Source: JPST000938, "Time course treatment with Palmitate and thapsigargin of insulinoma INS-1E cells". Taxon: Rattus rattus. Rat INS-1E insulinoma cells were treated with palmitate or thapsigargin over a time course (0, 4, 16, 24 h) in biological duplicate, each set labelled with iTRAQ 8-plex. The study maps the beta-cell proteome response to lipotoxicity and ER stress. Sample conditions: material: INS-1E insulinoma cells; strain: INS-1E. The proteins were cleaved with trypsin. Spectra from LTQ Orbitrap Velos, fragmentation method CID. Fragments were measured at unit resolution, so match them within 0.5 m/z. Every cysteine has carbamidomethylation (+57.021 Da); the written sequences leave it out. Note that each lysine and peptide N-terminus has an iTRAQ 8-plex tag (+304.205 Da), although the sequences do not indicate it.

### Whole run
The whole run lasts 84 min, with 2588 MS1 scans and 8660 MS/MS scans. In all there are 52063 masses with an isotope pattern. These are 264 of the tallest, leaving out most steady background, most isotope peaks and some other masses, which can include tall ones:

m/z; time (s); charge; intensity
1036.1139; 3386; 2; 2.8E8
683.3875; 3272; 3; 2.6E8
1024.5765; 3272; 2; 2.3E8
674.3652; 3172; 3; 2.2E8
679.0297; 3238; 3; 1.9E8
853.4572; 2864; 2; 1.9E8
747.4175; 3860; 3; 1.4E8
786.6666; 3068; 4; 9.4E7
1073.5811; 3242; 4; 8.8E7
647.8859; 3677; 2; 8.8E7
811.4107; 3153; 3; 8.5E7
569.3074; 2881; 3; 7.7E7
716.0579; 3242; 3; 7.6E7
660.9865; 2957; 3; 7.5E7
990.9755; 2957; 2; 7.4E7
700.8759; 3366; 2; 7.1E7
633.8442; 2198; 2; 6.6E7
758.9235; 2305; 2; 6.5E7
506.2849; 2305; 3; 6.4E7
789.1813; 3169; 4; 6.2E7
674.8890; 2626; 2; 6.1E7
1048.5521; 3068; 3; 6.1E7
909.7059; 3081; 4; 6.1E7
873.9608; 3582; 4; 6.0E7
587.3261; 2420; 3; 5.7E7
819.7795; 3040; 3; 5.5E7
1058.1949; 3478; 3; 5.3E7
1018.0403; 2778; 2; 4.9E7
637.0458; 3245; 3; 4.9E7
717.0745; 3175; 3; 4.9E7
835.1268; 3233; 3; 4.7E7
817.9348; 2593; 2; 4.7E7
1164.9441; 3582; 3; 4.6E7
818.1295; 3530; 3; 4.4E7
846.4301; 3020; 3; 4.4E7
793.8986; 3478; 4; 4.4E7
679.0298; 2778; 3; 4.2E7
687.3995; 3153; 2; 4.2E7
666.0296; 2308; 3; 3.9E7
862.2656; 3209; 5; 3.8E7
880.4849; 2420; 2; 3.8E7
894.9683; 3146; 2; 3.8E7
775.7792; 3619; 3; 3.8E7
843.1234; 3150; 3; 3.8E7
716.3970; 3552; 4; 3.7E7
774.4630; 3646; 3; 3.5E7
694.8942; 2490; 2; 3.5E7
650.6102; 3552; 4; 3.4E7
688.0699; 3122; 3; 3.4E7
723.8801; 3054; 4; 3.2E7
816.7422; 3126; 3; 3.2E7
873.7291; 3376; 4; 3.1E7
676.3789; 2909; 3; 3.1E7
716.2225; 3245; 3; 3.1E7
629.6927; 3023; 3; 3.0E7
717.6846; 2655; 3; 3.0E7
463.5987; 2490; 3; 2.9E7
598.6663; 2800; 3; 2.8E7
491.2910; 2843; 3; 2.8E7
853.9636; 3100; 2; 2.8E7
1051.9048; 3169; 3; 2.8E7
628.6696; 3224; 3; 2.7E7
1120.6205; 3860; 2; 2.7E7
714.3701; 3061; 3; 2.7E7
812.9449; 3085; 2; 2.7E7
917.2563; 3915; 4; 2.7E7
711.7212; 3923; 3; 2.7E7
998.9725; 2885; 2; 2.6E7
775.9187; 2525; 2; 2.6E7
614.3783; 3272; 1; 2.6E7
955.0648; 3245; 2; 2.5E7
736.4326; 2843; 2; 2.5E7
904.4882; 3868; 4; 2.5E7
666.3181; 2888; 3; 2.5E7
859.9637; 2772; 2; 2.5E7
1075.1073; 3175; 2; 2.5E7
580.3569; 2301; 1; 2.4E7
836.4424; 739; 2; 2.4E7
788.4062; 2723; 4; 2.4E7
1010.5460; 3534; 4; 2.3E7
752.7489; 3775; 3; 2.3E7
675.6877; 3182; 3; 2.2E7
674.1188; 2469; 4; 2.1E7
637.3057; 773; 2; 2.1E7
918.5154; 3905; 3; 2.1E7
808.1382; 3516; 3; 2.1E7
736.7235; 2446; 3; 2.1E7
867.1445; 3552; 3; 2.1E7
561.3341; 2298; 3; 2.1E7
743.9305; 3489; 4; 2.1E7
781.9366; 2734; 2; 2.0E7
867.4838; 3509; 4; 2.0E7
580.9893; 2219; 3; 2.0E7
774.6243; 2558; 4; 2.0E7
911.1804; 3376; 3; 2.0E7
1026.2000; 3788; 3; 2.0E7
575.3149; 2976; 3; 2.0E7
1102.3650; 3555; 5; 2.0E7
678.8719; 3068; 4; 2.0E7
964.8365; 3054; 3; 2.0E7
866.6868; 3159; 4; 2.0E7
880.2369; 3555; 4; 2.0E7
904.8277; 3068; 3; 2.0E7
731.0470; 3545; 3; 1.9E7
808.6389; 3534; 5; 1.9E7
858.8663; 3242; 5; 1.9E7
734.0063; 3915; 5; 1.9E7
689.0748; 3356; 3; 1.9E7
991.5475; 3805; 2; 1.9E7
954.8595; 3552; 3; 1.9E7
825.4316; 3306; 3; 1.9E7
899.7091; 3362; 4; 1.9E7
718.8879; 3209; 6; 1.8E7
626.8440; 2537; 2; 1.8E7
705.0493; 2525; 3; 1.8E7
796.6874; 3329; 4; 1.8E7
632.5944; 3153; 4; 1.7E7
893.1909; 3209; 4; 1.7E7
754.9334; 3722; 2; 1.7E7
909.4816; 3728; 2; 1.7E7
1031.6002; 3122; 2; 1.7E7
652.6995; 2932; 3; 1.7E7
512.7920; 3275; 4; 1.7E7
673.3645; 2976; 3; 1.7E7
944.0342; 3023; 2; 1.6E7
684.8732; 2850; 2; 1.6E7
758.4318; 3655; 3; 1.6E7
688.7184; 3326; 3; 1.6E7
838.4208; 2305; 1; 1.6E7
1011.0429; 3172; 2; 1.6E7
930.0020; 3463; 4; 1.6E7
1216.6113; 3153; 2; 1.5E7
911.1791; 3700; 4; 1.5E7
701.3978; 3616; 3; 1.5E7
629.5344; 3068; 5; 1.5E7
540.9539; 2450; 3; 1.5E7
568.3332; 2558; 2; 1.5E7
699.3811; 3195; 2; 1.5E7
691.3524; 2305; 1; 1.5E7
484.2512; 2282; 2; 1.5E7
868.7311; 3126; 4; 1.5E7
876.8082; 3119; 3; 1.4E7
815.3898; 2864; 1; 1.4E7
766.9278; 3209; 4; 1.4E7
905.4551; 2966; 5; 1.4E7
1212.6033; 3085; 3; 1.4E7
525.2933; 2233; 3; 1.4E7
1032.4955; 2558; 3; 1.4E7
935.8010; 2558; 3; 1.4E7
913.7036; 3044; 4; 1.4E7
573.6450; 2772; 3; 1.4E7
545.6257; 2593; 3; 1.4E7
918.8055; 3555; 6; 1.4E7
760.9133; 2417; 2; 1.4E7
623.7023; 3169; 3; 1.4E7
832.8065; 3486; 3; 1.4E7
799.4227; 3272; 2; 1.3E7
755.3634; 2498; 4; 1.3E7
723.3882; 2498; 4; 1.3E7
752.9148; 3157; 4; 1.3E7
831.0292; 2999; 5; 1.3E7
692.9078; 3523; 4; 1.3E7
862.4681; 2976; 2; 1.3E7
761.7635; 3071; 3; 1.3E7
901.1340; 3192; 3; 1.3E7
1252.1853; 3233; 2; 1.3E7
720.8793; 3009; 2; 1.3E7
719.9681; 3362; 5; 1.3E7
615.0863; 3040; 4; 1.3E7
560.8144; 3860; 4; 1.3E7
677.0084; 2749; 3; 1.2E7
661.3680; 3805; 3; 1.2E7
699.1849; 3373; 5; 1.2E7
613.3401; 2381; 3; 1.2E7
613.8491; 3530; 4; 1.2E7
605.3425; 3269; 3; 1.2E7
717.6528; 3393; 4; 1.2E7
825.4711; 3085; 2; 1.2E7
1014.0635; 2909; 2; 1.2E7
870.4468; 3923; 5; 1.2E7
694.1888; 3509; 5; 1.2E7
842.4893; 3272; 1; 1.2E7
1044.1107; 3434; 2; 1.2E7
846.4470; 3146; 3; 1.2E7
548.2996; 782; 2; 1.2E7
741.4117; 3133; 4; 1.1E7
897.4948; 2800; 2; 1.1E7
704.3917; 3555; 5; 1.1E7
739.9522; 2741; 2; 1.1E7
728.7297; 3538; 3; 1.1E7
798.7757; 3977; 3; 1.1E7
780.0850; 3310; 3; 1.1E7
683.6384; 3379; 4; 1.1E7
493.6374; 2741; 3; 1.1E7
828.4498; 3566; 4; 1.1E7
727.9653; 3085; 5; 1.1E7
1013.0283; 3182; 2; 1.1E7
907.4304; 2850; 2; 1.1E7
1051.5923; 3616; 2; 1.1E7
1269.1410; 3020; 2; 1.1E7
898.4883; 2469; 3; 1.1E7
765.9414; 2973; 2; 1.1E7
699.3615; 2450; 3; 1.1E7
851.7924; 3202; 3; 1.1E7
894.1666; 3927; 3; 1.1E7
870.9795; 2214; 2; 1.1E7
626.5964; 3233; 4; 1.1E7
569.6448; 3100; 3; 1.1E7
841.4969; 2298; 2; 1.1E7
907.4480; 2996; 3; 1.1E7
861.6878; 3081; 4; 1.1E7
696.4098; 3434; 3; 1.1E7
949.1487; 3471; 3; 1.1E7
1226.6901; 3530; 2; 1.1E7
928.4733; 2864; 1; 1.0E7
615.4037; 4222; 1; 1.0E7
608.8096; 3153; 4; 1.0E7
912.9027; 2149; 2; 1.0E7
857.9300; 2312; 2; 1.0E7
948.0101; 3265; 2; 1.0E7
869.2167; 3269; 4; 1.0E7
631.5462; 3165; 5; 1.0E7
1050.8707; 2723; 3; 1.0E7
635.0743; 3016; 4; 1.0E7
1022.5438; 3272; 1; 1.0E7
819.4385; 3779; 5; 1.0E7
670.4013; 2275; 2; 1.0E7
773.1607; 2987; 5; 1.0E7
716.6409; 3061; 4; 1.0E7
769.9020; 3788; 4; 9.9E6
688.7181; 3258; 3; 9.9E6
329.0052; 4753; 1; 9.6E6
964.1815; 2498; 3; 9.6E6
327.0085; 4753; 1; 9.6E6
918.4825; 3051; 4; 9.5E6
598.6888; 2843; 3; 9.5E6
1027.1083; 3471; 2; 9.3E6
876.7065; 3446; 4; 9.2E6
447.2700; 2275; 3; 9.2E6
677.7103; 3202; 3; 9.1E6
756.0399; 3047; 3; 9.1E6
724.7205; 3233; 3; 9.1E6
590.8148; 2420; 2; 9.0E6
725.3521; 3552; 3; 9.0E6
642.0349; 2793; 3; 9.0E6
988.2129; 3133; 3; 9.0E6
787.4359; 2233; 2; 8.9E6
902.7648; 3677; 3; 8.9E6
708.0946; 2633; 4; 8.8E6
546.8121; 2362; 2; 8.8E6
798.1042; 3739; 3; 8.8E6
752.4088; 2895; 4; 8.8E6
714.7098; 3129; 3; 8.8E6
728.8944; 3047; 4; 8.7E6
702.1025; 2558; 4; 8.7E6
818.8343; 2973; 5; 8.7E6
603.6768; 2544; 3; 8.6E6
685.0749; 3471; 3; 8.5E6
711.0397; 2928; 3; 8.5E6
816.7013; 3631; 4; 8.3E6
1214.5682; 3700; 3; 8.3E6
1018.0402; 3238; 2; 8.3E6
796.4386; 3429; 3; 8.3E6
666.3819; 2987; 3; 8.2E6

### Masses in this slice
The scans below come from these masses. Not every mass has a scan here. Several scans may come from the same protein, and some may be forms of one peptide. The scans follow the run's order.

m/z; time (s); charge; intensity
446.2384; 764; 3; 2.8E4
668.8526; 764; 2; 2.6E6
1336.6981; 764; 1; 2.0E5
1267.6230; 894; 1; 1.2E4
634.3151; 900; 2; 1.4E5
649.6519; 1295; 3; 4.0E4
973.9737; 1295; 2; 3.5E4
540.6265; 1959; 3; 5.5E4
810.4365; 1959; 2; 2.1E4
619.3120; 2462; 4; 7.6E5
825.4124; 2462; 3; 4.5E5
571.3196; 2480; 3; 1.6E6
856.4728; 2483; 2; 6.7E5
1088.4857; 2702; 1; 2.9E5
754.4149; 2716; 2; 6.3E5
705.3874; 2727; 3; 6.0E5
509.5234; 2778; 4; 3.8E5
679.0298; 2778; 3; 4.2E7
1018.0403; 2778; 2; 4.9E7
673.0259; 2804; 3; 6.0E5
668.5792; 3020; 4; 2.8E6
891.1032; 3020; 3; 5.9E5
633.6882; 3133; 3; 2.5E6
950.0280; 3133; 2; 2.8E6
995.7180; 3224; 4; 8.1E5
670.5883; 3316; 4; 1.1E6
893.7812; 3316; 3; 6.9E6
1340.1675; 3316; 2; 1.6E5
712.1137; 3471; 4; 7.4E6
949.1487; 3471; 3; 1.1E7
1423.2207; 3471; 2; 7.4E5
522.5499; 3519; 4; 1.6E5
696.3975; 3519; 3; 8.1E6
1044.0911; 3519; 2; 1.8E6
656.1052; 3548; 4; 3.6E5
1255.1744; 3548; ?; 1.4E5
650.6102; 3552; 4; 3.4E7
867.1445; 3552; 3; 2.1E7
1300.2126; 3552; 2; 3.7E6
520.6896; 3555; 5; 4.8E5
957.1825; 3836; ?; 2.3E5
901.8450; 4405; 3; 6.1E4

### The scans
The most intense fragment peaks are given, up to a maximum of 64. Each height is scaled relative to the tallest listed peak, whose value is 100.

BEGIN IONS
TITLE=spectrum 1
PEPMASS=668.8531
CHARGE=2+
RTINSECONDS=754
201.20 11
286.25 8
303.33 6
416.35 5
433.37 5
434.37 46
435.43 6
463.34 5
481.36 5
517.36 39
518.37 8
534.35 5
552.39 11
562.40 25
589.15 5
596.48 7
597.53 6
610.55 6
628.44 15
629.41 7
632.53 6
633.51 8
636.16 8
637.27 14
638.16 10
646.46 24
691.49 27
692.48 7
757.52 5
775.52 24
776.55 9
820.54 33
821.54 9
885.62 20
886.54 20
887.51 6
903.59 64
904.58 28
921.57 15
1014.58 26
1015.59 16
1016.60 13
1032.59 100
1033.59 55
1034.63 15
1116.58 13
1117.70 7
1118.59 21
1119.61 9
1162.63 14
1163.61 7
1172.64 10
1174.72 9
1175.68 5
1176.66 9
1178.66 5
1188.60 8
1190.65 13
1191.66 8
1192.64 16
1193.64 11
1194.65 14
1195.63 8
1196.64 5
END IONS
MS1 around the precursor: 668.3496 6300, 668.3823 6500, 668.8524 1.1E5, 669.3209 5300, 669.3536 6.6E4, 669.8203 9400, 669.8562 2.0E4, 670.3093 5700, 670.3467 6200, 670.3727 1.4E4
Assignment: EQEETIQR
Reliability: 99%
Could also be: none in contention
Annotation: 303.33 y2; 416.35 y3; 517.36 y4; 646.46 y5; 775.52 y6; 903.59 y7; 434.37 b1; 562.40 b2; 691.49 b3; 820.54 b4; 921.57 b5; 1034.63 b6; 1162.63 b7; 286.25 y2-17; 628.44 y5-18; 757.52 y6-18; 885.62 y7-18; 534.35 a2; 435.43 b1 M+1; 518.37 y4 M+1; 692.48 b3 M+1; 776.55 y6 M+1; 821.54 b4 M+1; 904.58 y7 M+1; 1163.61 b7 M+1

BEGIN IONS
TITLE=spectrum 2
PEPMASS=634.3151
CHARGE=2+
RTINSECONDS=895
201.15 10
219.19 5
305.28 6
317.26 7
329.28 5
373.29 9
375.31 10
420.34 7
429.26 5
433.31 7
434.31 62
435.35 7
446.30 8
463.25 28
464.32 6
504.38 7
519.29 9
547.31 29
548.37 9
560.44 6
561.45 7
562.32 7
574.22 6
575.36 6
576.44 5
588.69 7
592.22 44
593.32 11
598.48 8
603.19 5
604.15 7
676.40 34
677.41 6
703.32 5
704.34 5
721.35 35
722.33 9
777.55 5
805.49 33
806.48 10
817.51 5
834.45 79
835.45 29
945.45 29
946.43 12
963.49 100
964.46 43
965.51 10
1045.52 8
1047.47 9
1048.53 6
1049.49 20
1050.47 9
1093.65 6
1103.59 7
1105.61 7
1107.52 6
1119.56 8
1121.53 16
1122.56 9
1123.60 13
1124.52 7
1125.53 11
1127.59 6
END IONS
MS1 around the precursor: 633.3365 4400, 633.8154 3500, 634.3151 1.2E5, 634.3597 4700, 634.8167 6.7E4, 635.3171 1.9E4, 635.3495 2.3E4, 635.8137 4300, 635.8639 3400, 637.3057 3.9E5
Assignment: ELEECQR
Reliability: 99%
Could also be: none in contention
Annotation: 463.25 y3; 592.22 y4; 721.35 y5; 834.45 y6; 434.31 b1; 547.31 b2; 676.40 b3; 805.49 b4; 965.51 b5; 1093.65 b6; 446.30 y3-17; 574.22 y4-18; 703.32 y5-18; 519.29 a2; 777.55 a4; 435.35 b1 M+1; 464.32 y3 M+1; 548.37 b2 M+1; 593.32 y4 M+1; 677.41 b3 M+1; 722.33 y5 M+1; 806.48 b4 M+1; 835.45 y6 M+1

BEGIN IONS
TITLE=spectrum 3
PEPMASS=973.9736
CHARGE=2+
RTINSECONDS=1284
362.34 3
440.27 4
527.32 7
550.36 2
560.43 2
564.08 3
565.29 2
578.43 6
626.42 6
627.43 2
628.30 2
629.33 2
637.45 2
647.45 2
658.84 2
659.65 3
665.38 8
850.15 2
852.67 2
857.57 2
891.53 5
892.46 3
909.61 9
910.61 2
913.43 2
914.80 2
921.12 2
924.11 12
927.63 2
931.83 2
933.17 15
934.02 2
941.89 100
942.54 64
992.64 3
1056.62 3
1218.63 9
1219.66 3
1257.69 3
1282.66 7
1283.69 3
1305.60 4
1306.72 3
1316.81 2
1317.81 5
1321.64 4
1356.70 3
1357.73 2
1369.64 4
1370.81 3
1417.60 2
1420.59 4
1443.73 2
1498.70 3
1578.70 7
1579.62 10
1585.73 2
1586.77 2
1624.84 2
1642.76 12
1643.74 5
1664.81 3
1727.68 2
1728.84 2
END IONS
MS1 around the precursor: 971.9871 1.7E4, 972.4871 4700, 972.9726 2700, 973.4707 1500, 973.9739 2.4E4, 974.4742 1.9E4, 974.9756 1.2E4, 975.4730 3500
Assignment: GSESPEM(ox)GPEVSPAPR
Reliability: 99%
Could also be: none in contention
Annotation: 440.27 y4; 527.32 y5; 626.42 y6; 909.61 y9; 1056.62 y10; 1282.66 y12; 1369.64 y13; 1498.70 y14; 362.34 b1; 578.43 b3; 665.38 b4; 1321.64 b10; 1420.59 b11; 647.45 b4-18; 1586.77 b13-18; 550.36 a3; 627.43 y6 M+1; 910.61 y9 M+1; 1283.69 y12 M+1; 1370.81 y13 M+1

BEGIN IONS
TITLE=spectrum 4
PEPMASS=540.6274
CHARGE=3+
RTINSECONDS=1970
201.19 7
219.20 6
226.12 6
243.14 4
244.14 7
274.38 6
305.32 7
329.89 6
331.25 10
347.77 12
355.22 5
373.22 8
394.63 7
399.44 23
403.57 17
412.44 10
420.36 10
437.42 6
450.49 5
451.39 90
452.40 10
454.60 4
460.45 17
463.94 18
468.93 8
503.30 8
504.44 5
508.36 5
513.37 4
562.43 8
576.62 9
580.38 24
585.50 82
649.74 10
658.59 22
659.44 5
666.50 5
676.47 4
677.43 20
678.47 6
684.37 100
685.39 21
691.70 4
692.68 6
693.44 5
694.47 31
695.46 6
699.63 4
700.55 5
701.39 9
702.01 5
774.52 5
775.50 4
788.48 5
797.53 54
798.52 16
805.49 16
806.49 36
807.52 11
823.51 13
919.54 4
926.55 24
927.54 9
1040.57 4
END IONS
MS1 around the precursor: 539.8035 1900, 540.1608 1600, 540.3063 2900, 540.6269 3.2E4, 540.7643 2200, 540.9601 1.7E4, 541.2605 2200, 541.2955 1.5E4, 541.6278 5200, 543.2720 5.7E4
Assignment: DTYIENEK
Reliability: 99%
Could also be: none in contention
Annotation: 451.39 y1; 580.38 y2; 694.47 y3; 347.77 y3(2+); 823.51 y4; 412.44 y4(2+); 468.93 y5(2+); 420.36 b1; 684.37 b3; 797.53 b4; 399.44 b4(2+); 926.55 b5; 463.94 b5(2+); 1040.57 b6; 585.50 b7(2+); 562.43 y2-18; 676.47 y3-18; 677.43 y3-17; 805.49 y4-18; 806.49 y4-17; 919.54 y5-17; 503.30 b2-18; 576.62 b7-18(2+); 452.40 y1 M+1; 678.47 y3-17 M+1; 685.39 b3 M+1; 695.46 y3 M+1; 798.52 b4 M+1; 807.52 y4-17 M+1; 927.54 b5 M+1

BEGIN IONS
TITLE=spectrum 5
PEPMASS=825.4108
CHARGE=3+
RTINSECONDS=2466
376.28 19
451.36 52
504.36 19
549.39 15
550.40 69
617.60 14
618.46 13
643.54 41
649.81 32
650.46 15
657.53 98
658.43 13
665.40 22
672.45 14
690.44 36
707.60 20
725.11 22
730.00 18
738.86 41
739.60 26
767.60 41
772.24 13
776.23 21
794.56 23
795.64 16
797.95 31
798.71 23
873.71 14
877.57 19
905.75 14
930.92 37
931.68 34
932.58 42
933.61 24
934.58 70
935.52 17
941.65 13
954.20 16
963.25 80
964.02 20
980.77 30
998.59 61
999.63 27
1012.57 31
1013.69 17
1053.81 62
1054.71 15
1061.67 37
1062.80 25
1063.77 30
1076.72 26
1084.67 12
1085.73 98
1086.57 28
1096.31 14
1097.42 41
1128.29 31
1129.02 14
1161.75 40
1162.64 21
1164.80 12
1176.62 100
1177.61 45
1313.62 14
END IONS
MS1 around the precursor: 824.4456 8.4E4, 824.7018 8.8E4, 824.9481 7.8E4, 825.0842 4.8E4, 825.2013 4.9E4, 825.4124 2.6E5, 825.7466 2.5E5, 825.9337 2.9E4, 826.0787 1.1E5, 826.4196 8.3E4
Assignment: AQSVLEEDHYGM(ox)EDVK
Reliability: 99%
Could also be: none in contention
Annotation: 451.36 y1; 550.40 y2; 665.40 y3; 794.56 y4; 941.65 y5; 998.59 y6; 1161.75 y7; 649.81 y8(2+); 707.60 y9(2+); 772.24 y10(2+); 376.28 b1; 504.36 b2; 690.44 b4; 932.58 b6; 1061.67 b7; 1176.62 b8; 1313.62 b9; 657.53 b9(2+); 738.86 b10(2+); 767.60 b11(2+); 905.75 b13(2+); 963.25 b14(2+); 1012.57 b15(2+); 672.45 b4-18; 730.00 b10-18(2+); 954.20 b14-18(2+); 933.61 b6 M+1; 999.63 y6 M+1; 1062.80 b7 M+1; 1162.64 y7 M+1; 1177.61 b8 M+1

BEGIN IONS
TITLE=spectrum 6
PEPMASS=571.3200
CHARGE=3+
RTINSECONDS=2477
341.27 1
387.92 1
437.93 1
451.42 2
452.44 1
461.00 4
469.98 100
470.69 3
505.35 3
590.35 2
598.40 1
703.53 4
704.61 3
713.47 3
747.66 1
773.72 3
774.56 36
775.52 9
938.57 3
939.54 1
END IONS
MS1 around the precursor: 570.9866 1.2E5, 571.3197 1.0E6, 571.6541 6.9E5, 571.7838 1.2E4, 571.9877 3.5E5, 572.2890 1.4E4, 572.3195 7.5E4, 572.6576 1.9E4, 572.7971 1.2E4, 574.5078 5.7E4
Assignment: IGDLAPQDM(ox)K
Reliability: 99%
Could also be: none in contention
Annotation: 451.42 y1; 598.40 y2; 713.47 y3; 938.57 y5; 469.98 y5(2+); 505.35 y6(2+); 590.35 b3; 703.53 b4; 774.56 b5; 461.00 y5-18(2+); 775.52 b5 M+1; 939.54 y5 M+1

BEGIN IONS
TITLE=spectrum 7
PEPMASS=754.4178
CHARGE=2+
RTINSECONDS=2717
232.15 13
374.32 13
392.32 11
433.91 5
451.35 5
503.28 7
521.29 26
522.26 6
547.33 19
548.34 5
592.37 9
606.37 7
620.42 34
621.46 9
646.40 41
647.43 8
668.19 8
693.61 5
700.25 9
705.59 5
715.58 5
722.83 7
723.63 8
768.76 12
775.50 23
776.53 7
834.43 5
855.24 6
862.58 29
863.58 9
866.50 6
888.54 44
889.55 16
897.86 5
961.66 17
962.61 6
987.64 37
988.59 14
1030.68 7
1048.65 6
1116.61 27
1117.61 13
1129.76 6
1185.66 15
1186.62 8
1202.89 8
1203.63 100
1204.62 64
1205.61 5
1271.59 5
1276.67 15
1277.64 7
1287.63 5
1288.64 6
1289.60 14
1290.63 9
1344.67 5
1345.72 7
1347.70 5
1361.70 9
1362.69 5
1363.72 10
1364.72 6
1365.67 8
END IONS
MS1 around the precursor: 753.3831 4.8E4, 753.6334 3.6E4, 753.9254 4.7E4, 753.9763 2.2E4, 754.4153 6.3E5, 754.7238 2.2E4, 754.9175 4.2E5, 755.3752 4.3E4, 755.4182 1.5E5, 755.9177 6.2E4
Assignment: SEVLEVSVEGR
Reliability: 99%
Could also be: none in contention
Annotation: 232.15 y2; 547.33 y5; 646.40 y6; 775.50 y7; 888.54 y8; 987.64 y9; 1116.61 y10; 392.32 b1; 521.29 b2; 620.42 b3; 862.58 b5; 961.66 b6; 1048.65 b7; 1276.67 b9; 503.28 b2-18; 715.58 b4-18; 1030.68 b7-18; 1129.76 b8-18; 592.37 a3; 705.59 a4; 522.26 b2 M+1; 548.34 y5 M+1; 621.46 b3 M+1; 647.43 y6 M+1; 776.53 y7 M+1; 863.58 b5 M+1; 889.55 y8 M+1; 962.61 b6 M+1; 988.59 y9 M+1; 1117.61 y10 M+1; 1277.64 b9 M+1

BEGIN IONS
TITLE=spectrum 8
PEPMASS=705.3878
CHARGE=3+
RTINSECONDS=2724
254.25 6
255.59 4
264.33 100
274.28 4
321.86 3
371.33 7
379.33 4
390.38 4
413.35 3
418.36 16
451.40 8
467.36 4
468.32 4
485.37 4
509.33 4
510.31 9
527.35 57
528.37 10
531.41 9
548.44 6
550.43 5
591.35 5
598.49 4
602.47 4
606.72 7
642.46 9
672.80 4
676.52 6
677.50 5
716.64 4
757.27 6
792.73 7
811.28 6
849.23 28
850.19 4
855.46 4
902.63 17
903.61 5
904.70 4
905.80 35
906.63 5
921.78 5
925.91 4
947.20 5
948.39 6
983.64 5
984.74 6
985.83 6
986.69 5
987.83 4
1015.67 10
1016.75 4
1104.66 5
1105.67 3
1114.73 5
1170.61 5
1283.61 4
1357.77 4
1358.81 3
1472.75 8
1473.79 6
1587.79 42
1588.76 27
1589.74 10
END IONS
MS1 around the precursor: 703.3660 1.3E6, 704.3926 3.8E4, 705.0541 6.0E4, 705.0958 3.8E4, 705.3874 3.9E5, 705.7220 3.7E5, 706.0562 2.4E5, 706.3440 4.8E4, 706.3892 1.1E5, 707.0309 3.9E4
Assignment: ILANGEIVQDDDPRVR
Reliability: 99%
Could also be: none in contention
Annotation: 274.28 y2; 527.35 y4; 264.33 y4(2+); 642.46 y5; 321.86 y5(2+); 379.33 y6(2+); 550.43 y9(2+); 849.23 y15(2+); 418.36 b1; 531.41 b2; 602.47 b3; 716.64 b4; 902.63 b6; 1015.67 b7; 1114.73 b8; 1357.77 b10; 1472.75 b11; 1587.79 b12; 413.35 y3-17; 509.33 y4-18; 510.31 y4-17; 855.46 y7-17; 390.38 a1; 528.37 y4 M+1; 903.61 b6 M+1; 1016.75 b7 M+1; 1358.81 b10 M+1; 1473.79 b11 M+1; 1588.76 b12 M+1

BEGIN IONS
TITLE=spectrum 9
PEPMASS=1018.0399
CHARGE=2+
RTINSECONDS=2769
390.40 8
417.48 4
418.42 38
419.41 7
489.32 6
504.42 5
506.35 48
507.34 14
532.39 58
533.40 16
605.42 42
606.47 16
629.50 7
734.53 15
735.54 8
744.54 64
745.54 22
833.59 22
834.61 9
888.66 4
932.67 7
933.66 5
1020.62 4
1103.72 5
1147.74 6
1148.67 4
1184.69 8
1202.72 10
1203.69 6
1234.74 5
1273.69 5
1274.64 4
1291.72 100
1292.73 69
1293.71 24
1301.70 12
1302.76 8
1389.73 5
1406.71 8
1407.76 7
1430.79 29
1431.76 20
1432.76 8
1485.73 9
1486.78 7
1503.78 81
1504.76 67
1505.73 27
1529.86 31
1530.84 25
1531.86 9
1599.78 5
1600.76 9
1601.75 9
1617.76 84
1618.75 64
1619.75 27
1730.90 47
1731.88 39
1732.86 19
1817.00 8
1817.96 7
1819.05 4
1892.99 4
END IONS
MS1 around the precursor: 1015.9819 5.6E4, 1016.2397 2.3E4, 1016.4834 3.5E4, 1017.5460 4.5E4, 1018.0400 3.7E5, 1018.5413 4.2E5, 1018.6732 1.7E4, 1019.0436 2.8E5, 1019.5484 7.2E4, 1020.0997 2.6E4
Assignment: INPDGSQSVVEVPYAR
Reliability: 99%
Could also be: none in contention
Annotation: 506.35 y4; 605.42 y5; 734.53 y6; 833.59 y7; 932.67 y8; 1147.74 y10; 1234.74 y11; 1291.72 y12; 1406.71 y13; 1503.78 y14; 1617.76 y15; 418.42 b1; 532.39 b2; 629.50 b3; 744.54 b4; 888.66 b6; 1103.72 b8; 1202.72 b9; 1301.70 b10; 1430.79 b11; 1529.86 b12; 489.32 y4-17; 1273.69 y12-18; 1389.73 y13-17; 1485.73 y14-18; 1599.78 y15-18; 1600.76 y15-17; 1184.69 b9-18; 390.40 a1; 504.42 a2; 419.41 b1 M+1; 507.34 y4 M+1; 533.40 b2 M+1; 606.47 y5 M+1; 735.54 y6 M+1; 745.54 b4 M+1; 834.61 y7 M+1; 933.66 y8 M+1; 1148.67 y10 M+1; 1203.69 b9 M+1; 1292.73 y12 M+1; 1302.76 b10 M+1; 1407.76 y13 M+1; 1431.76 b11 M+1; 1504.76 y14 M+1; 1530.84 b12 M+1; 1601.75 y15-17 M+1; 1618.75 y15 M+1

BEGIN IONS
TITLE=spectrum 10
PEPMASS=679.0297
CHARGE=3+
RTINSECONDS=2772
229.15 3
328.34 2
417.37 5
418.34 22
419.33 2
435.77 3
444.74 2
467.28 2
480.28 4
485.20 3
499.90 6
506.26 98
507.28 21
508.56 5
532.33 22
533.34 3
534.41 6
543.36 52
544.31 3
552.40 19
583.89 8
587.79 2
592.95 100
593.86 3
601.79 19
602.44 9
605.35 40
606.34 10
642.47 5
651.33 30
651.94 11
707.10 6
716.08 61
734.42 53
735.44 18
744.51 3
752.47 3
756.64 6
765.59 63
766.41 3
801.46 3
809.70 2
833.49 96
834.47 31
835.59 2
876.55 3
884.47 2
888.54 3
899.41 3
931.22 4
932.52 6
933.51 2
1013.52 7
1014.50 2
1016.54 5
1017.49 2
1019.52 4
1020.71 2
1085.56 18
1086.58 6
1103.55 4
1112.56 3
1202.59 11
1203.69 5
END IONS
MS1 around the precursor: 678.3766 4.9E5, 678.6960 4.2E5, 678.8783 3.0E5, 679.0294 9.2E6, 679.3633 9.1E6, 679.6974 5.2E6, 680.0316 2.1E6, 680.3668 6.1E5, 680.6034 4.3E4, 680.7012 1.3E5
Same neutral mass as scan 9, at another charge and at about the same time. Shared peaks include scan 9's b6, b8, b9, y4, y5, y6, y7 and y8.
Assignment: INPDGSQSVVEVPYAR
Reliability: 99%
Could also be: none in contention
Annotation: 506.26 y4; 605.35 y5; 734.42 y6; 833.49 y7; 417.37 y7(2+); 932.52 y8; 1019.52 y9; 752.47 y14(2+); 418.34 b1; 532.33 b2; 744.51 b4; 801.46 b5; 888.54 b6; 1016.54 b7; 1103.55 b8; 552.40 b8(2+); 1202.59 b9; 601.79 b9(2+); 651.33 b10(2+); 716.08 b11(2+); 765.59 b12(2+); 229.15 y2-17; 1085.56 b8-18; 543.36 b8-18(2+); 592.95 b9-18(2+); 419.33 b1 M+1; 507.28 y4 M+1; 533.34 b2 M+1; 606.34 y5 M+1; 735.44 y6 M+1; 834.47 y7 M+1; 933.51 y8 M+1; 1017.49 b7 M+1; 1020.71 y9 M+1; 1203.69 b9 M+1

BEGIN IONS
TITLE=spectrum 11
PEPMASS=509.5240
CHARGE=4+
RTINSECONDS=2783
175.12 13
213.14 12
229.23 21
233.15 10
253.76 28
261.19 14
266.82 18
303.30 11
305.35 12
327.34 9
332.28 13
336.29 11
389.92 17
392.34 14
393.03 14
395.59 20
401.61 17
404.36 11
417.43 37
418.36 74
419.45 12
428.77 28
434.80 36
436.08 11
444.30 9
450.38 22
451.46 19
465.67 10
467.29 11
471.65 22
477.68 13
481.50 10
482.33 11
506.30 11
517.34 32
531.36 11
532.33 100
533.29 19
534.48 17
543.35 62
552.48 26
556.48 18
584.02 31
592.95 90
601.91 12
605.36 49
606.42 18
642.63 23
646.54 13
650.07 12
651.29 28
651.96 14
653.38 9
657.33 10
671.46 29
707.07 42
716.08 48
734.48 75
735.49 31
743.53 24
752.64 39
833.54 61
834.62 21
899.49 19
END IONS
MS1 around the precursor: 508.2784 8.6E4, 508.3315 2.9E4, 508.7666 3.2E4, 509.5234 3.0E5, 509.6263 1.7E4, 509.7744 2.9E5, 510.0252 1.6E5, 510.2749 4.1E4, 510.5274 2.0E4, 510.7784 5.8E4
The same neutral mass as scan 10, at another charge and at about the same time. Recurring here: scan 10's b9(2+), b11(2+), y4, y5, y6, y7, y7(2+) and y14(2+).
Assignment: INPDGSQSVVEVPYAR
Reliability: 99%
Could also be: none in contention
Annotation: 175.12 y1; 506.30 y4; 253.76 y4(2+); 605.36 y5; 303.30 y5(2+); 734.48 y6; 833.54 y7; 417.43 y7(2+); 646.54 y12(2+); 752.64 y14(2+); 418.36 b1; 532.33 b2; 552.48 b8(2+); 601.91 b9(2+); 716.08 b11(2+); 229.23 y2-17; 543.35 b8-18(2+); 592.95 b9-18(2+); 707.07 b11-18(2+); 419.45 b1 M+1; 533.29 b2 M+1; 606.42 y5 M+1; 735.49 y6 M+1; 834.62 y7 M+1

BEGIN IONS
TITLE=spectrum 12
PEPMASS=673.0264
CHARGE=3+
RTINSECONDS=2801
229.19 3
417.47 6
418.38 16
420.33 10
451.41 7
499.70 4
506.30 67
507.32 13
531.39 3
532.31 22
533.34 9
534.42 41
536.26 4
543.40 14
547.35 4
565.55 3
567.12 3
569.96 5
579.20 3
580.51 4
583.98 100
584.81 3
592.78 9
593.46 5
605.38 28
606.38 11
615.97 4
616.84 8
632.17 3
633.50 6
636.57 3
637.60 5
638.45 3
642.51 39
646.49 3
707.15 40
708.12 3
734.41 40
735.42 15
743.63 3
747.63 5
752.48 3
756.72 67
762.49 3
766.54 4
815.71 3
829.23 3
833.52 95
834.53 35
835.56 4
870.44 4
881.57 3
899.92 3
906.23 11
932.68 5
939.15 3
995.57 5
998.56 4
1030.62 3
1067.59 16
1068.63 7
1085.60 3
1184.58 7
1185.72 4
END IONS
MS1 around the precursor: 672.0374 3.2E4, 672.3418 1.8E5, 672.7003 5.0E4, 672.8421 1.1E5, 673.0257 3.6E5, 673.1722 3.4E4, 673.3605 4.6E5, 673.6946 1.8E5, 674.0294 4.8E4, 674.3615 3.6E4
Compared with scan 9, the neutral mass is about 18.01 Da lighter. Recurring here: scan 9's b1, b2, y4, y5, y6, y7 and y8. Shifted by that mass: that scan's b6 to 870.44, b8 to 1085.60, b9 to 1184.58.
Assignment: INPD(-h2o)GSQSVVEVPYAR
Reliability: 65%
Could also be: INPDGS(-h2o)QSVVEVPYAR 20%
Annotation for the leading candidate: 506.30 y4; 605.38 y5; 734.41 y6; 833.52 y7; 932.68 y8; 646.49 y12(2+); 743.63 y14(2+); 418.38 b1; 532.31 b2; 870.44 b6; 998.56 b7; 1085.60 b8; 543.40 b8(2+); 1184.58 b9; 592.78 b9(2+); 642.51 b10(2+); 707.15 b11(2+); 756.72 b12(2+); 229.19 y2-17; 1067.59 b8-18; 534.42 b8-18(2+); 583.98 b9-18(2+); 507.32 y4 M+1; 533.34 b2 M+1; 606.38 y5 M+1; 735.42 y6 M+1; 834.53 y7 M+1; 1068.63 b8-18 M+1; 1185.72 b9 M+1

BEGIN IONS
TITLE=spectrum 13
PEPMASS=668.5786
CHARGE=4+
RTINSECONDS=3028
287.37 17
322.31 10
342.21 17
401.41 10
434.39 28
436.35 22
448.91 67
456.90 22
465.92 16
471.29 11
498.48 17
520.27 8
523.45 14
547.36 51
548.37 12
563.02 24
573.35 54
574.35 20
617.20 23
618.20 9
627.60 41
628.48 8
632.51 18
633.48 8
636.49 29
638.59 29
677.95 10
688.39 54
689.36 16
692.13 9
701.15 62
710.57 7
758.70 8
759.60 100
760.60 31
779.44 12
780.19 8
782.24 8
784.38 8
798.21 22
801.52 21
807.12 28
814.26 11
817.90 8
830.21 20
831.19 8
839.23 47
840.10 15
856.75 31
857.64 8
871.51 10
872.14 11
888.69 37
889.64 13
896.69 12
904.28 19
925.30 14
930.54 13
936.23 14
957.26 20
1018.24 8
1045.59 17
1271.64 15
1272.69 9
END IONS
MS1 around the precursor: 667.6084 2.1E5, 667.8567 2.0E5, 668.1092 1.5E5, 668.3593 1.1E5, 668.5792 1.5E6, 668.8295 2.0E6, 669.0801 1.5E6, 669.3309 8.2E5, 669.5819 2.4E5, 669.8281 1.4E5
Assignment: ELLVHVEEM(ox)PEDELDHNFR
Reliability: 99%
Could also be: none in contention
Annotation: 322.31 y2; 436.35 y3; 573.35 y4; 287.37 y4(2+); 688.39 y5; 801.52 y6; 401.41 y6(2+); 930.54 y7; 465.92 y7(2+); 1045.59 y8; 523.45 y8(2+); 1271.64 y10; 636.49 y10(2+); 839.23 y13(2+); 888.69 y14(2+); 957.26 y15(2+); 434.39 b1; 547.36 b2; 759.60 b4; 896.69 b5; 448.91 b5(2+); 498.48 b6(2+); 563.02 b7(2+); 627.60 b8(2+); 701.15 b9(2+); 814.26 b11(2+); 871.51 b12(2+); 936.23 b13(2+); 692.13 b9-18(2+); 632.51 a3; 784.38 b17(3+) or y6-17; 548.37 b2 M+1; 574.35 y4 M+1; 689.36 y5 M+1; 760.60 b4 M+1; 1272.69 y10 M+1

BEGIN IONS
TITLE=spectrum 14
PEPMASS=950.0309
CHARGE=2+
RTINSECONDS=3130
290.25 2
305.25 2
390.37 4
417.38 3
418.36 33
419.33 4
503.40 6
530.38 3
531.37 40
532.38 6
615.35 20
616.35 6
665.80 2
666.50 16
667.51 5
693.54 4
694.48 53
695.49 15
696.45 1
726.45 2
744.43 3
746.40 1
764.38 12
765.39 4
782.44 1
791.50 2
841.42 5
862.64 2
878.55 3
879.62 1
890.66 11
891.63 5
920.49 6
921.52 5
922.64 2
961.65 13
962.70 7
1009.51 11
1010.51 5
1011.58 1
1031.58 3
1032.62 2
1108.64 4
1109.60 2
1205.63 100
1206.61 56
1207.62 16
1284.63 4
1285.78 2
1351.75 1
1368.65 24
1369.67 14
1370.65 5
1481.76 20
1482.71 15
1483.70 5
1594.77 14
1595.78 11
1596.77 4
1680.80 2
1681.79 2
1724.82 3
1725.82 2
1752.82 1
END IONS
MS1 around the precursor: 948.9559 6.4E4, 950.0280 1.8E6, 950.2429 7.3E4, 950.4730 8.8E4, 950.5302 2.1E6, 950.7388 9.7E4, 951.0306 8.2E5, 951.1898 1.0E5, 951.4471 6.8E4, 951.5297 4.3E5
Assignment: LLYPVAPPEPVEDR
Reliability: 99%
Could also be: none in contention
Annotation: 290.25 y2; 615.35 y5; 744.43 y6; 841.42 y7; 1009.51 y9; 1108.64 y10; 1205.63 y11; 1368.65 y12; 1481.76 y13; 418.36 b1; 531.37 b2; 694.48 b3; 791.50 b4; 890.66 b5; 961.65 b6; 1284.63 b9; 1724.82 b13; 920.49 y8-18; 390.37 a1; 503.40 a2; 666.50 a3; 862.64 a5; 532.38 b2 M+1; 616.35 y5 M+1; 695.49 b3 M+1; 891.63 b5 M+1; 962.70 b6 M+1; 1010.51 y9 M+1; 1109.60 y10 M+1; 1206.61 y11 M+1; 1285.78 b9 M+1; 1369.67 y12 M+1; 1482.71 y13 M+1; 1725.82 b13 M+1

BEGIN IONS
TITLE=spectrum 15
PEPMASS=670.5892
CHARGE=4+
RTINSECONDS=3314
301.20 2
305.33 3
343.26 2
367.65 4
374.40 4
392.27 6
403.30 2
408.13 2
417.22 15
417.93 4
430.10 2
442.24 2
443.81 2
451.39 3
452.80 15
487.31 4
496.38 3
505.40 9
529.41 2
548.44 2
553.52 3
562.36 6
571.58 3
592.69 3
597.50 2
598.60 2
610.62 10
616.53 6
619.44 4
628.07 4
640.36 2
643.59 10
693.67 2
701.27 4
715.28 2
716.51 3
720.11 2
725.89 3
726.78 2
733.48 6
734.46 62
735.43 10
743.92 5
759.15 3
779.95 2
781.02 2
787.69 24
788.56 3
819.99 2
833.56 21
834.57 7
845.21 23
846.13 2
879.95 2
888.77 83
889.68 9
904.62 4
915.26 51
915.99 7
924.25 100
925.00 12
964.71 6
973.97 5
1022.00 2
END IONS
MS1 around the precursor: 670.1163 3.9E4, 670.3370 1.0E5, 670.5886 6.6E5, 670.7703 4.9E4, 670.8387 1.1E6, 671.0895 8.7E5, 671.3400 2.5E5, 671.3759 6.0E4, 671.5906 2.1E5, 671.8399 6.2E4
Assignment: SLGGDVASDGDFLIFEGNRYSR
Reliability: 99%
Could also be: none in contention
Annotation: 787.69 y13(2+); 845.21 y14(2+); 888.77 y15(2+); 924.25 y16(2+); 392.27 b1; 505.40 b2; 562.36 b3; 619.44 b4; 734.46 b5; 833.56 b6; 417.22 b6(2+); 904.62 b7; 452.80 b7(2+); 915.26 y16-18(2+); 716.51 b5-18; 834.57 b6 M+1

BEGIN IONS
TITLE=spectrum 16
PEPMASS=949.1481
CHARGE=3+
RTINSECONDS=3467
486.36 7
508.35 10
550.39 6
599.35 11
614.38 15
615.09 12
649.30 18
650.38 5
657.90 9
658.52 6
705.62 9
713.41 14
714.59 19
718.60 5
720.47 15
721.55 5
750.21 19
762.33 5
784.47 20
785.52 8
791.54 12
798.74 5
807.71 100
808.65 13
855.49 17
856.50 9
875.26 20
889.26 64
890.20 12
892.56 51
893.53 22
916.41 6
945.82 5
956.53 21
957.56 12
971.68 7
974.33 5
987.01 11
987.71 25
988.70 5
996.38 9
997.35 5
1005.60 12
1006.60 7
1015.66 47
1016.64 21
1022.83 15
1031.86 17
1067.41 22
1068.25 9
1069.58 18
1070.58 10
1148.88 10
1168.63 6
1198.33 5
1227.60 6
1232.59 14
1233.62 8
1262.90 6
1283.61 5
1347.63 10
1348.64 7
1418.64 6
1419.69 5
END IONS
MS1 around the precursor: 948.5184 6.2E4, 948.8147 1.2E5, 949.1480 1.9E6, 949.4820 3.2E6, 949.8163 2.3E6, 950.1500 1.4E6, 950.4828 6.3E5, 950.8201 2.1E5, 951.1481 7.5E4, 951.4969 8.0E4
Assignment: ERQPTVPDSLADYITAAYVEM(ox)R
Reliability: 99%
Could also be: none in contention
Annotation: 550.39 y4; 713.41 y5; 784.47 y6; 855.49 y7; 956.53 y8; 1069.58 y9; 1232.59 y10; 1347.63 y11; 1418.64 y12; 718.60 b3; 1015.66 b6; 508.35 b6(2+); 1227.60 b8; 614.38 b8(2+); 657.90 b9(2+); 714.59 b10(2+); 750.21 b11(2+); 807.71 b12(2+); 889.26 b13(2+); 945.82 b14(2+); 996.38 b15(2+); 1031.86 b16(2+); 1067.41 b17(2+); 1148.88 b18(2+); 1262.90 b20(2+); 1022.83 b16-18(2+); 785.52 y6 M+1; 856.50 y7 M+1; 957.56 y8 M+1; 1016.64 b6 M+1; 1070.58 y9 M+1; 1233.62 y10 M+1; 1348.64 y11 M+1; 1419.69 y12 M+1

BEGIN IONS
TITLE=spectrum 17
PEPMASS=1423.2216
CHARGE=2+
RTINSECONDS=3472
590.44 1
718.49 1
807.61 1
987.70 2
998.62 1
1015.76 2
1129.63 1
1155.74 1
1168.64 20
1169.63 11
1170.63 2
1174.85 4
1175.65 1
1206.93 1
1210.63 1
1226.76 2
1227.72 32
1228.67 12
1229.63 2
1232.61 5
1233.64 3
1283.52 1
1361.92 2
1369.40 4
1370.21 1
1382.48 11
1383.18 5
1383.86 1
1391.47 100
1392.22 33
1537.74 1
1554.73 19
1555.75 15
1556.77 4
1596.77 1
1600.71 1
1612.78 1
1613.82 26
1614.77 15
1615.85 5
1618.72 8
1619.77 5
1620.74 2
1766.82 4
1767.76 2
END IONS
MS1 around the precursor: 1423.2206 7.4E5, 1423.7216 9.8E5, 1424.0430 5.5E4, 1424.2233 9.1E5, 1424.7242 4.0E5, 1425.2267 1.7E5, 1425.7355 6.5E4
Assignment: ERQPTVPDSLADYITAAYVEM(ox)R
Reliability: 90%
Could also be: none in contention
Annotation: 1232.61 y10; 1618.72 y14; 1227.72 b8; 1613.82 b12; 998.62 b6-17; 1210.63 b8-17; 1228.67 b8 M+1; 1233.64 y10 M+1; 1614.77 b12 M+1; 1619.77 y14 M+1

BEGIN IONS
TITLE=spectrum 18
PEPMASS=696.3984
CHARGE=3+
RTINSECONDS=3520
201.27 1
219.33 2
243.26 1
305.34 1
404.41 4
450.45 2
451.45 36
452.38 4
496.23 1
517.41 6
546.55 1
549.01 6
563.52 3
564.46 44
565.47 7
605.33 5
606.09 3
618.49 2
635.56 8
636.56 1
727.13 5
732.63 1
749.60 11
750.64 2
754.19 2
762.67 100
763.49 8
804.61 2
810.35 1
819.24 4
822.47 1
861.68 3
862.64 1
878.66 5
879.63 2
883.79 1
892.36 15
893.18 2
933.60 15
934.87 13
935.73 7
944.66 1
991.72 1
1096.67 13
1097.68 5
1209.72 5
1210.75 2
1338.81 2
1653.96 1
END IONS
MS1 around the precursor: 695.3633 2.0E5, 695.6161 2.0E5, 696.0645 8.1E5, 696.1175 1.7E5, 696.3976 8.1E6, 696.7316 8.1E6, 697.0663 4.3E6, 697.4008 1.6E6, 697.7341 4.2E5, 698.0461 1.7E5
Assignment: VITADEYLENALK
Reliability: 99%
Could also be: none in contention
Annotation: 451.45 y1; 564.46 y2; 635.56 y3; 749.60 y4; 878.66 y5; 991.72 y6; 404.41 b1; 517.41 b2; 804.61 b5; 933.60 b6; 1096.67 b7; 549.01 b7(2+); 1209.72 b8; 605.33 b8(2+); 1338.81 b9; 762.67 b11(2+); 819.24 b12(2+); 861.68 y5-17; 452.38 y1 M+1; 565.47 y2 M+1; 636.56 y3 M+1; 750.64 y4 M+1; 862.64 y5-17 M+1; 879.63 y5 M+1; 1097.68 b7 M+1; 1210.75 b8 M+1

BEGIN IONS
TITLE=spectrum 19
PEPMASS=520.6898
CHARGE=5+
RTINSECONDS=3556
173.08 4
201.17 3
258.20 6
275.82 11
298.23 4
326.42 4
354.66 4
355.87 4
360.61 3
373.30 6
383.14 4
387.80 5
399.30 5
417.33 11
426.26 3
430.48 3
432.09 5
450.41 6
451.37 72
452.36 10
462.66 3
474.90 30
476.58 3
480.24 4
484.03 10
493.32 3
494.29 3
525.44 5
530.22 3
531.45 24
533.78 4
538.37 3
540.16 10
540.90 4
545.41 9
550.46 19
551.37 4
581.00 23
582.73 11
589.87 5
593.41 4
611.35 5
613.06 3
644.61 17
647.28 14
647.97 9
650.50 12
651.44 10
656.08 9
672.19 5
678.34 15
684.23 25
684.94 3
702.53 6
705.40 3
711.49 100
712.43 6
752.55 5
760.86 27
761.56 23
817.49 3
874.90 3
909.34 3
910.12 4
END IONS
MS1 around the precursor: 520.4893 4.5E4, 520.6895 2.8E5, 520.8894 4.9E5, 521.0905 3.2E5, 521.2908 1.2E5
Assignment: FVDHVFDEQVIDSLTVK
Reliability: 99%
Could also be: none in contention
Annotation: 451.37 y1; 550.46 y2; 275.82 y2(2+); 484.03 y6(2+); 589.87 y8(2+); 582.73 b7(2+); 647.28 b8(2+); 711.49 b9(2+); 760.86 b10(2+); 817.49 b11(2+); 581.00 y8-18(2+)

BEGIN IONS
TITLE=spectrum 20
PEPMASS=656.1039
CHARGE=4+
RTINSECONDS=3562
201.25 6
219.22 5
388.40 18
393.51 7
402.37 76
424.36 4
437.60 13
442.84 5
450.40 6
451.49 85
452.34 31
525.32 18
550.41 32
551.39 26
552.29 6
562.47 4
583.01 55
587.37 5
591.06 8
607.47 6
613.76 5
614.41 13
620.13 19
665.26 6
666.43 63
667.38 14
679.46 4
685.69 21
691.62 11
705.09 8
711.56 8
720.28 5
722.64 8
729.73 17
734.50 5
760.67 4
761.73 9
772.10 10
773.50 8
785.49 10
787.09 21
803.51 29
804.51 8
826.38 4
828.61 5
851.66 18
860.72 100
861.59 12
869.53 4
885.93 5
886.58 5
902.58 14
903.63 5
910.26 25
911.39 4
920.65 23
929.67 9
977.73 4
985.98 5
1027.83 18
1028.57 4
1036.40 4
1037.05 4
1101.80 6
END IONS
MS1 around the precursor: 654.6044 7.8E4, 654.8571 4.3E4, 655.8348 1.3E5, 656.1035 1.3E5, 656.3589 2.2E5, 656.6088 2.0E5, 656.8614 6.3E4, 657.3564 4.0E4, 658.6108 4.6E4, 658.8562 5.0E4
Relative to scan 19, the neutral mass is about 21.97 Da heavier. The peaks in common include scan 19's b7(2+), b9(2+), y1 and y2.
Assignment: FVDHVFDEQVIDSLTVK plus a sodium ion in place of a proton (+21.982 Da), site not determined
Reliability: 90%
Could also be: none in contention
Annotation: 451.49 y1; 550.41 y2; 851.66 y5; 1101.80 y7; 729.73 y10(2+); 787.09 y11(2+); 860.72 y12(2+); 910.26 y13(2+); 666.43 b3; 803.51 b4; 402.37 b4(2+); 902.58 b5; 525.32 b6(2+); 583.01 b7(2+); 711.56 b9(2+); 885.93 b12(2+); 929.67 b13(2+); 985.98 b14(2+); 785.49 b4-18; 920.65 b13-18(2+); 424.36 a1; 667.38 b3 M+1; 804.51 b4 M+1; 903.63 b5 M+1

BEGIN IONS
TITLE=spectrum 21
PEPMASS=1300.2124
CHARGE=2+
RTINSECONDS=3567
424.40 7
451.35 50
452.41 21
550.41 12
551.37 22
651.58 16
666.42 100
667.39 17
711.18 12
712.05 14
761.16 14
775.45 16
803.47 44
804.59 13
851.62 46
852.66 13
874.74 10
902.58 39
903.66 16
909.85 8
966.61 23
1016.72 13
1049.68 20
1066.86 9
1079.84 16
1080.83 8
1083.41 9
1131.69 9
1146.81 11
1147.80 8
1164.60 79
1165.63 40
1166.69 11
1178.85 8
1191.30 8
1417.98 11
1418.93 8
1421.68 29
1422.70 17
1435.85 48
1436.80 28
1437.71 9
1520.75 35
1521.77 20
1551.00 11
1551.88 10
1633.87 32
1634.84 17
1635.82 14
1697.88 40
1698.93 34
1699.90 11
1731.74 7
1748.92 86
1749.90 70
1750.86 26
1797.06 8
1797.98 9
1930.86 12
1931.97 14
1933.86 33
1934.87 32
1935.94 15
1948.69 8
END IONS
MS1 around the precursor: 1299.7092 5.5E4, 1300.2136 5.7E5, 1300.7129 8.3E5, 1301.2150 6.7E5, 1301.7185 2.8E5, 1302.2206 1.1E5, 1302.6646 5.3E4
Same neutral mass as scan 19, at another charge and at about the same time. Shared peaks include scan 19's b10(2+), y1 and y2.
Assignment: FVDHVFDEQVIDSLTVK
Reliability: 99%
Could also be: none in contention
Annotation: 451.35 y1; 550.41 y2; 651.58 y3; 851.62 y5; 966.61 y6; 1079.84 y7; 1178.85 y8; 1435.85 y10; 1551.00 y11; 1697.88 y12; 1797.06 y13; 551.37 b2; 666.42 b3; 803.47 b4; 902.58 b5; 1049.68 b6; 1164.60 b7; 1421.68 b9; 1520.75 b10; 761.16 b10(2+); 1633.87 b11; 1748.92 b12; 1731.74 b12-17; 424.40 a1; 775.45 a4; 667.39 b3 M+1; 804.59 b4 M+1; 852.66 y5 M+1; 903.66 b5 M+1; 1080.83 y7 M+1; 1165.63 b7 M+1; 1422.70 b9 M+1; 1436.80 y10 M+1; 1521.77 b10 M+1; 1551.88 y11 M+1; 1634.84 b11 M+1; 1698.93 y12 M+1; 1749.90 b12 M+1; 1797.98 y13 M+1

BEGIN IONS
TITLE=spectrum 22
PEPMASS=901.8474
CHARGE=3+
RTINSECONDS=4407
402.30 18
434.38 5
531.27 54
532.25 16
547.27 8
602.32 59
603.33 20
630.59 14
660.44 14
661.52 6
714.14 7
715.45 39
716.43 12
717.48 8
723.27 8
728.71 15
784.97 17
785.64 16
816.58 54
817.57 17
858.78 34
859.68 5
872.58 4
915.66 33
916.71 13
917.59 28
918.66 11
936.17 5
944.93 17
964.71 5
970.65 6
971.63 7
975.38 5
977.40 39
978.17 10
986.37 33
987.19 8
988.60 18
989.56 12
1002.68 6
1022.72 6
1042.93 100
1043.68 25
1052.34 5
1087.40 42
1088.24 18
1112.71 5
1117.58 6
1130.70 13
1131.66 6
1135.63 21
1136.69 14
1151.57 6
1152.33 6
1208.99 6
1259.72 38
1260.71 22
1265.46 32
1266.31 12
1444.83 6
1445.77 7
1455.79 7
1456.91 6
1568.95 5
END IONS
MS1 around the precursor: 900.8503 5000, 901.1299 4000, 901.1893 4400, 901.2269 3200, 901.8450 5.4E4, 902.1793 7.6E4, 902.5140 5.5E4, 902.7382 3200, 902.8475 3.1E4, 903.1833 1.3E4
Assignment: EIIGVVSQEPVLFATTIAENIR
Reliability: 99%
Could also be: none in contention
Annotation: 402.30 y3; 531.27 y4; 602.32 y5; 715.45 y6; 917.59 y8; 988.60 y9; 1135.63 y10; 1444.83 y13; 723.27 y13(2+); 1022.72 y19(2+); 434.38 b1; 547.27 b2; 660.44 b3; 915.66 b6; 1002.68 b7; 1130.70 b8; 1259.72 b9; 630.59 b9(2+); 1455.79 b11; 728.71 b11(2+); 1568.95 b12; 784.97 b12(2+); 858.78 b13(2+); 1087.40 b18(2+); 1208.99 b20(2+); 1265.46 b21(2+); 970.65 y9-18; 971.63 y9-17; 1117.58 y10-18; 714.14 y13-18(2+); 1112.71 b8-18; 986.37 b16-18(2+); 1042.93 b17-18(2+); 816.58 b5 or y7; 944.93 b15(2+) or y17(2+); 532.25 y4 M+1; 603.33 y5 M+1; 661.52 b3 M+1; 716.43 y6 M+1; 916.71 b6 M+1; 918.66 y8 M+1; 989.56 y9 M+1; 1131.66 b8 M+1; 1136.69 y10 M+1; 1260.71 b9 M+1; 1456.91 b11 M+1

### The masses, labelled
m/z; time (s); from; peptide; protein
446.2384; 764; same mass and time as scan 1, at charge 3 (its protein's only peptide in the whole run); EQEETIQR; Stx5 (rests on one peptide)
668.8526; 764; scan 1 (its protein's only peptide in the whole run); EQEETIQR; Stx5 (rests on one peptide)
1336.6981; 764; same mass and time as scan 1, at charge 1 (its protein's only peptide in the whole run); EQEETIQR; Stx5 (rests on one peptide)
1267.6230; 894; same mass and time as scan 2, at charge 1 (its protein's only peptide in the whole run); ELEECQR; Stub1 (rests on one peptide)
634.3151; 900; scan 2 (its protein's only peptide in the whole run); ELEECQR; Stub1 (rests on one peptide)
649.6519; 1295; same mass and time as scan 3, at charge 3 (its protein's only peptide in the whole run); GSESPEM(ox)GPEVSPAPR; Rfx5 (rests on one peptide)
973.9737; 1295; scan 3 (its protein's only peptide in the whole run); GSESPEM(ox)GPEVSPAPR; Rfx5 (rests on one peptide)
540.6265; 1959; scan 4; DTYIENEK; Rpn1
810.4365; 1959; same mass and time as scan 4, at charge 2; DTYIENEK; Rpn1
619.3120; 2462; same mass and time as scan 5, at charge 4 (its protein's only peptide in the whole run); AQSVLEEDHYGM(ox)EDVK; Lonp1 (rests on one peptide)
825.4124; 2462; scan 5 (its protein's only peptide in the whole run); AQSVLEEDHYGM(ox)EDVK; Lonp1 (rests on one peptide)
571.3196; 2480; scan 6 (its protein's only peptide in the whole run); IGDLAPQDM(ox)K; Arhgap18 (rests on one peptide)
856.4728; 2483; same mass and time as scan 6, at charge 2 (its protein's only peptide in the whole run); IGDLAPQDM(ox)K; Arhgap18 (rests on one peptide)
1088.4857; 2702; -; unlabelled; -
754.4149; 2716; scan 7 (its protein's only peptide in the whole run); SEVLEVSVEGR; Atg101 (rests on one peptide)
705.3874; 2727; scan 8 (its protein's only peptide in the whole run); ILANGEIVQDDDPRVR; Fam241b (rests on one peptide)
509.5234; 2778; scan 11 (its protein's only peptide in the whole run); INPDGSQSVVEVPYAR; Cnpy2 (rests on one peptide)
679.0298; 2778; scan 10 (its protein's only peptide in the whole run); INPDGSQSVVEVPYAR; Cnpy2 (rests on one peptide)
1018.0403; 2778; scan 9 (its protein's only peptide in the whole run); INPDGSQSVVEVPYAR; Cnpy2 (rests on one peptide)
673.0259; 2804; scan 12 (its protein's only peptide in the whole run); INPD(-h2o)GSQSVVEVPYAR (site uncertain); Cnpy2 (rests on one peptide)
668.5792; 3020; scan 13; ELLVHVEEM(ox)PEDELDHNFR; Gbp7
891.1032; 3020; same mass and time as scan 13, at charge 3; ELLVHVEEM(ox)PEDELDHNFR; Gbp7
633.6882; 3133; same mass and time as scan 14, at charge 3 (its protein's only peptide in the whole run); LLYPVAPPEPVEDR; Rasa1 (rests on one peptide)
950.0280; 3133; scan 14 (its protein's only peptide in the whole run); LLYPVAPPEPVEDR; Rasa1 (rests on one peptide)
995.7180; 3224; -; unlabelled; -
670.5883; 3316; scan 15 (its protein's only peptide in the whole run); SLGGDVASDGDFLIFEGNRYSR; Supt5h (rests on one peptide)
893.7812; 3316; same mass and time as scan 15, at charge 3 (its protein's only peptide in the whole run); SLGGDVASDGDFLIFEGNRYSR; Supt5h (rests on one peptide)
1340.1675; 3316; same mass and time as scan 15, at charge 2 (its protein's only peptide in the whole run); SLGGDVASDGDFLIFEGNRYSR; Supt5h (rests on one peptide)
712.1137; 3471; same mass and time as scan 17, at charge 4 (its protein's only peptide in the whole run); ERQPTVPDSLADYITAAYVEM(ox)R; Mcm7 (rests on one peptide)
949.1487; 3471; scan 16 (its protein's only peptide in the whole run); ERQPTVPDSLADYITAAYVEM(ox)R; Mcm7 (rests on one peptide)
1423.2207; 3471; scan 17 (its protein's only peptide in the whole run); ERQPTVPDSLADYITAAYVEM(ox)R; Mcm7 (rests on one peptide)
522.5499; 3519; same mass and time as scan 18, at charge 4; VITADEYLENALK; Gbp7
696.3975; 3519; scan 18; VITADEYLENALK; Gbp7
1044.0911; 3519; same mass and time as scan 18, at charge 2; VITADEYLENALK; Gbp7
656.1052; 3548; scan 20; FVDHVFDEQVIDSLTVK with a sodium ion in place of a proton (+21.982 Da); the site is not settled; Rpn1
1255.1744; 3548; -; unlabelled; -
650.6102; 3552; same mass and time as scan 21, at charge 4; FVDHVFDEQVIDSLTVK; Rpn1
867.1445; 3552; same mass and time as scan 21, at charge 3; FVDHVFDEQVIDSLTVK; Rpn1
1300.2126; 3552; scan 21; FVDHVFDEQVIDSLTVK; Rpn1
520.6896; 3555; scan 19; FVDHVFDEQVIDSLTVK; Rpn1
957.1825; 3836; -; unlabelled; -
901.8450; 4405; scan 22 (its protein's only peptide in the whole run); EIIGVVSQEPVLFATTIAENIR; Abcb1 (rests on one peptide)

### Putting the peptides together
- Scans 4, 19, 20 and 21: 2 peptides of Dolichyl-diphosphooligosaccharide--protein glycosyltransferase subunit 1 (Rpn1, P07153, Rattus norvegicus). These scans cover residues 353-369 and 578-585 of its 605 residues.
- Scans 13 and 18: 2 peptides of RCG28487 (Gbp7, A6HW64, Rattus norvegicus). These scans cover residues 193-205 and 244-262 of its 627 residues.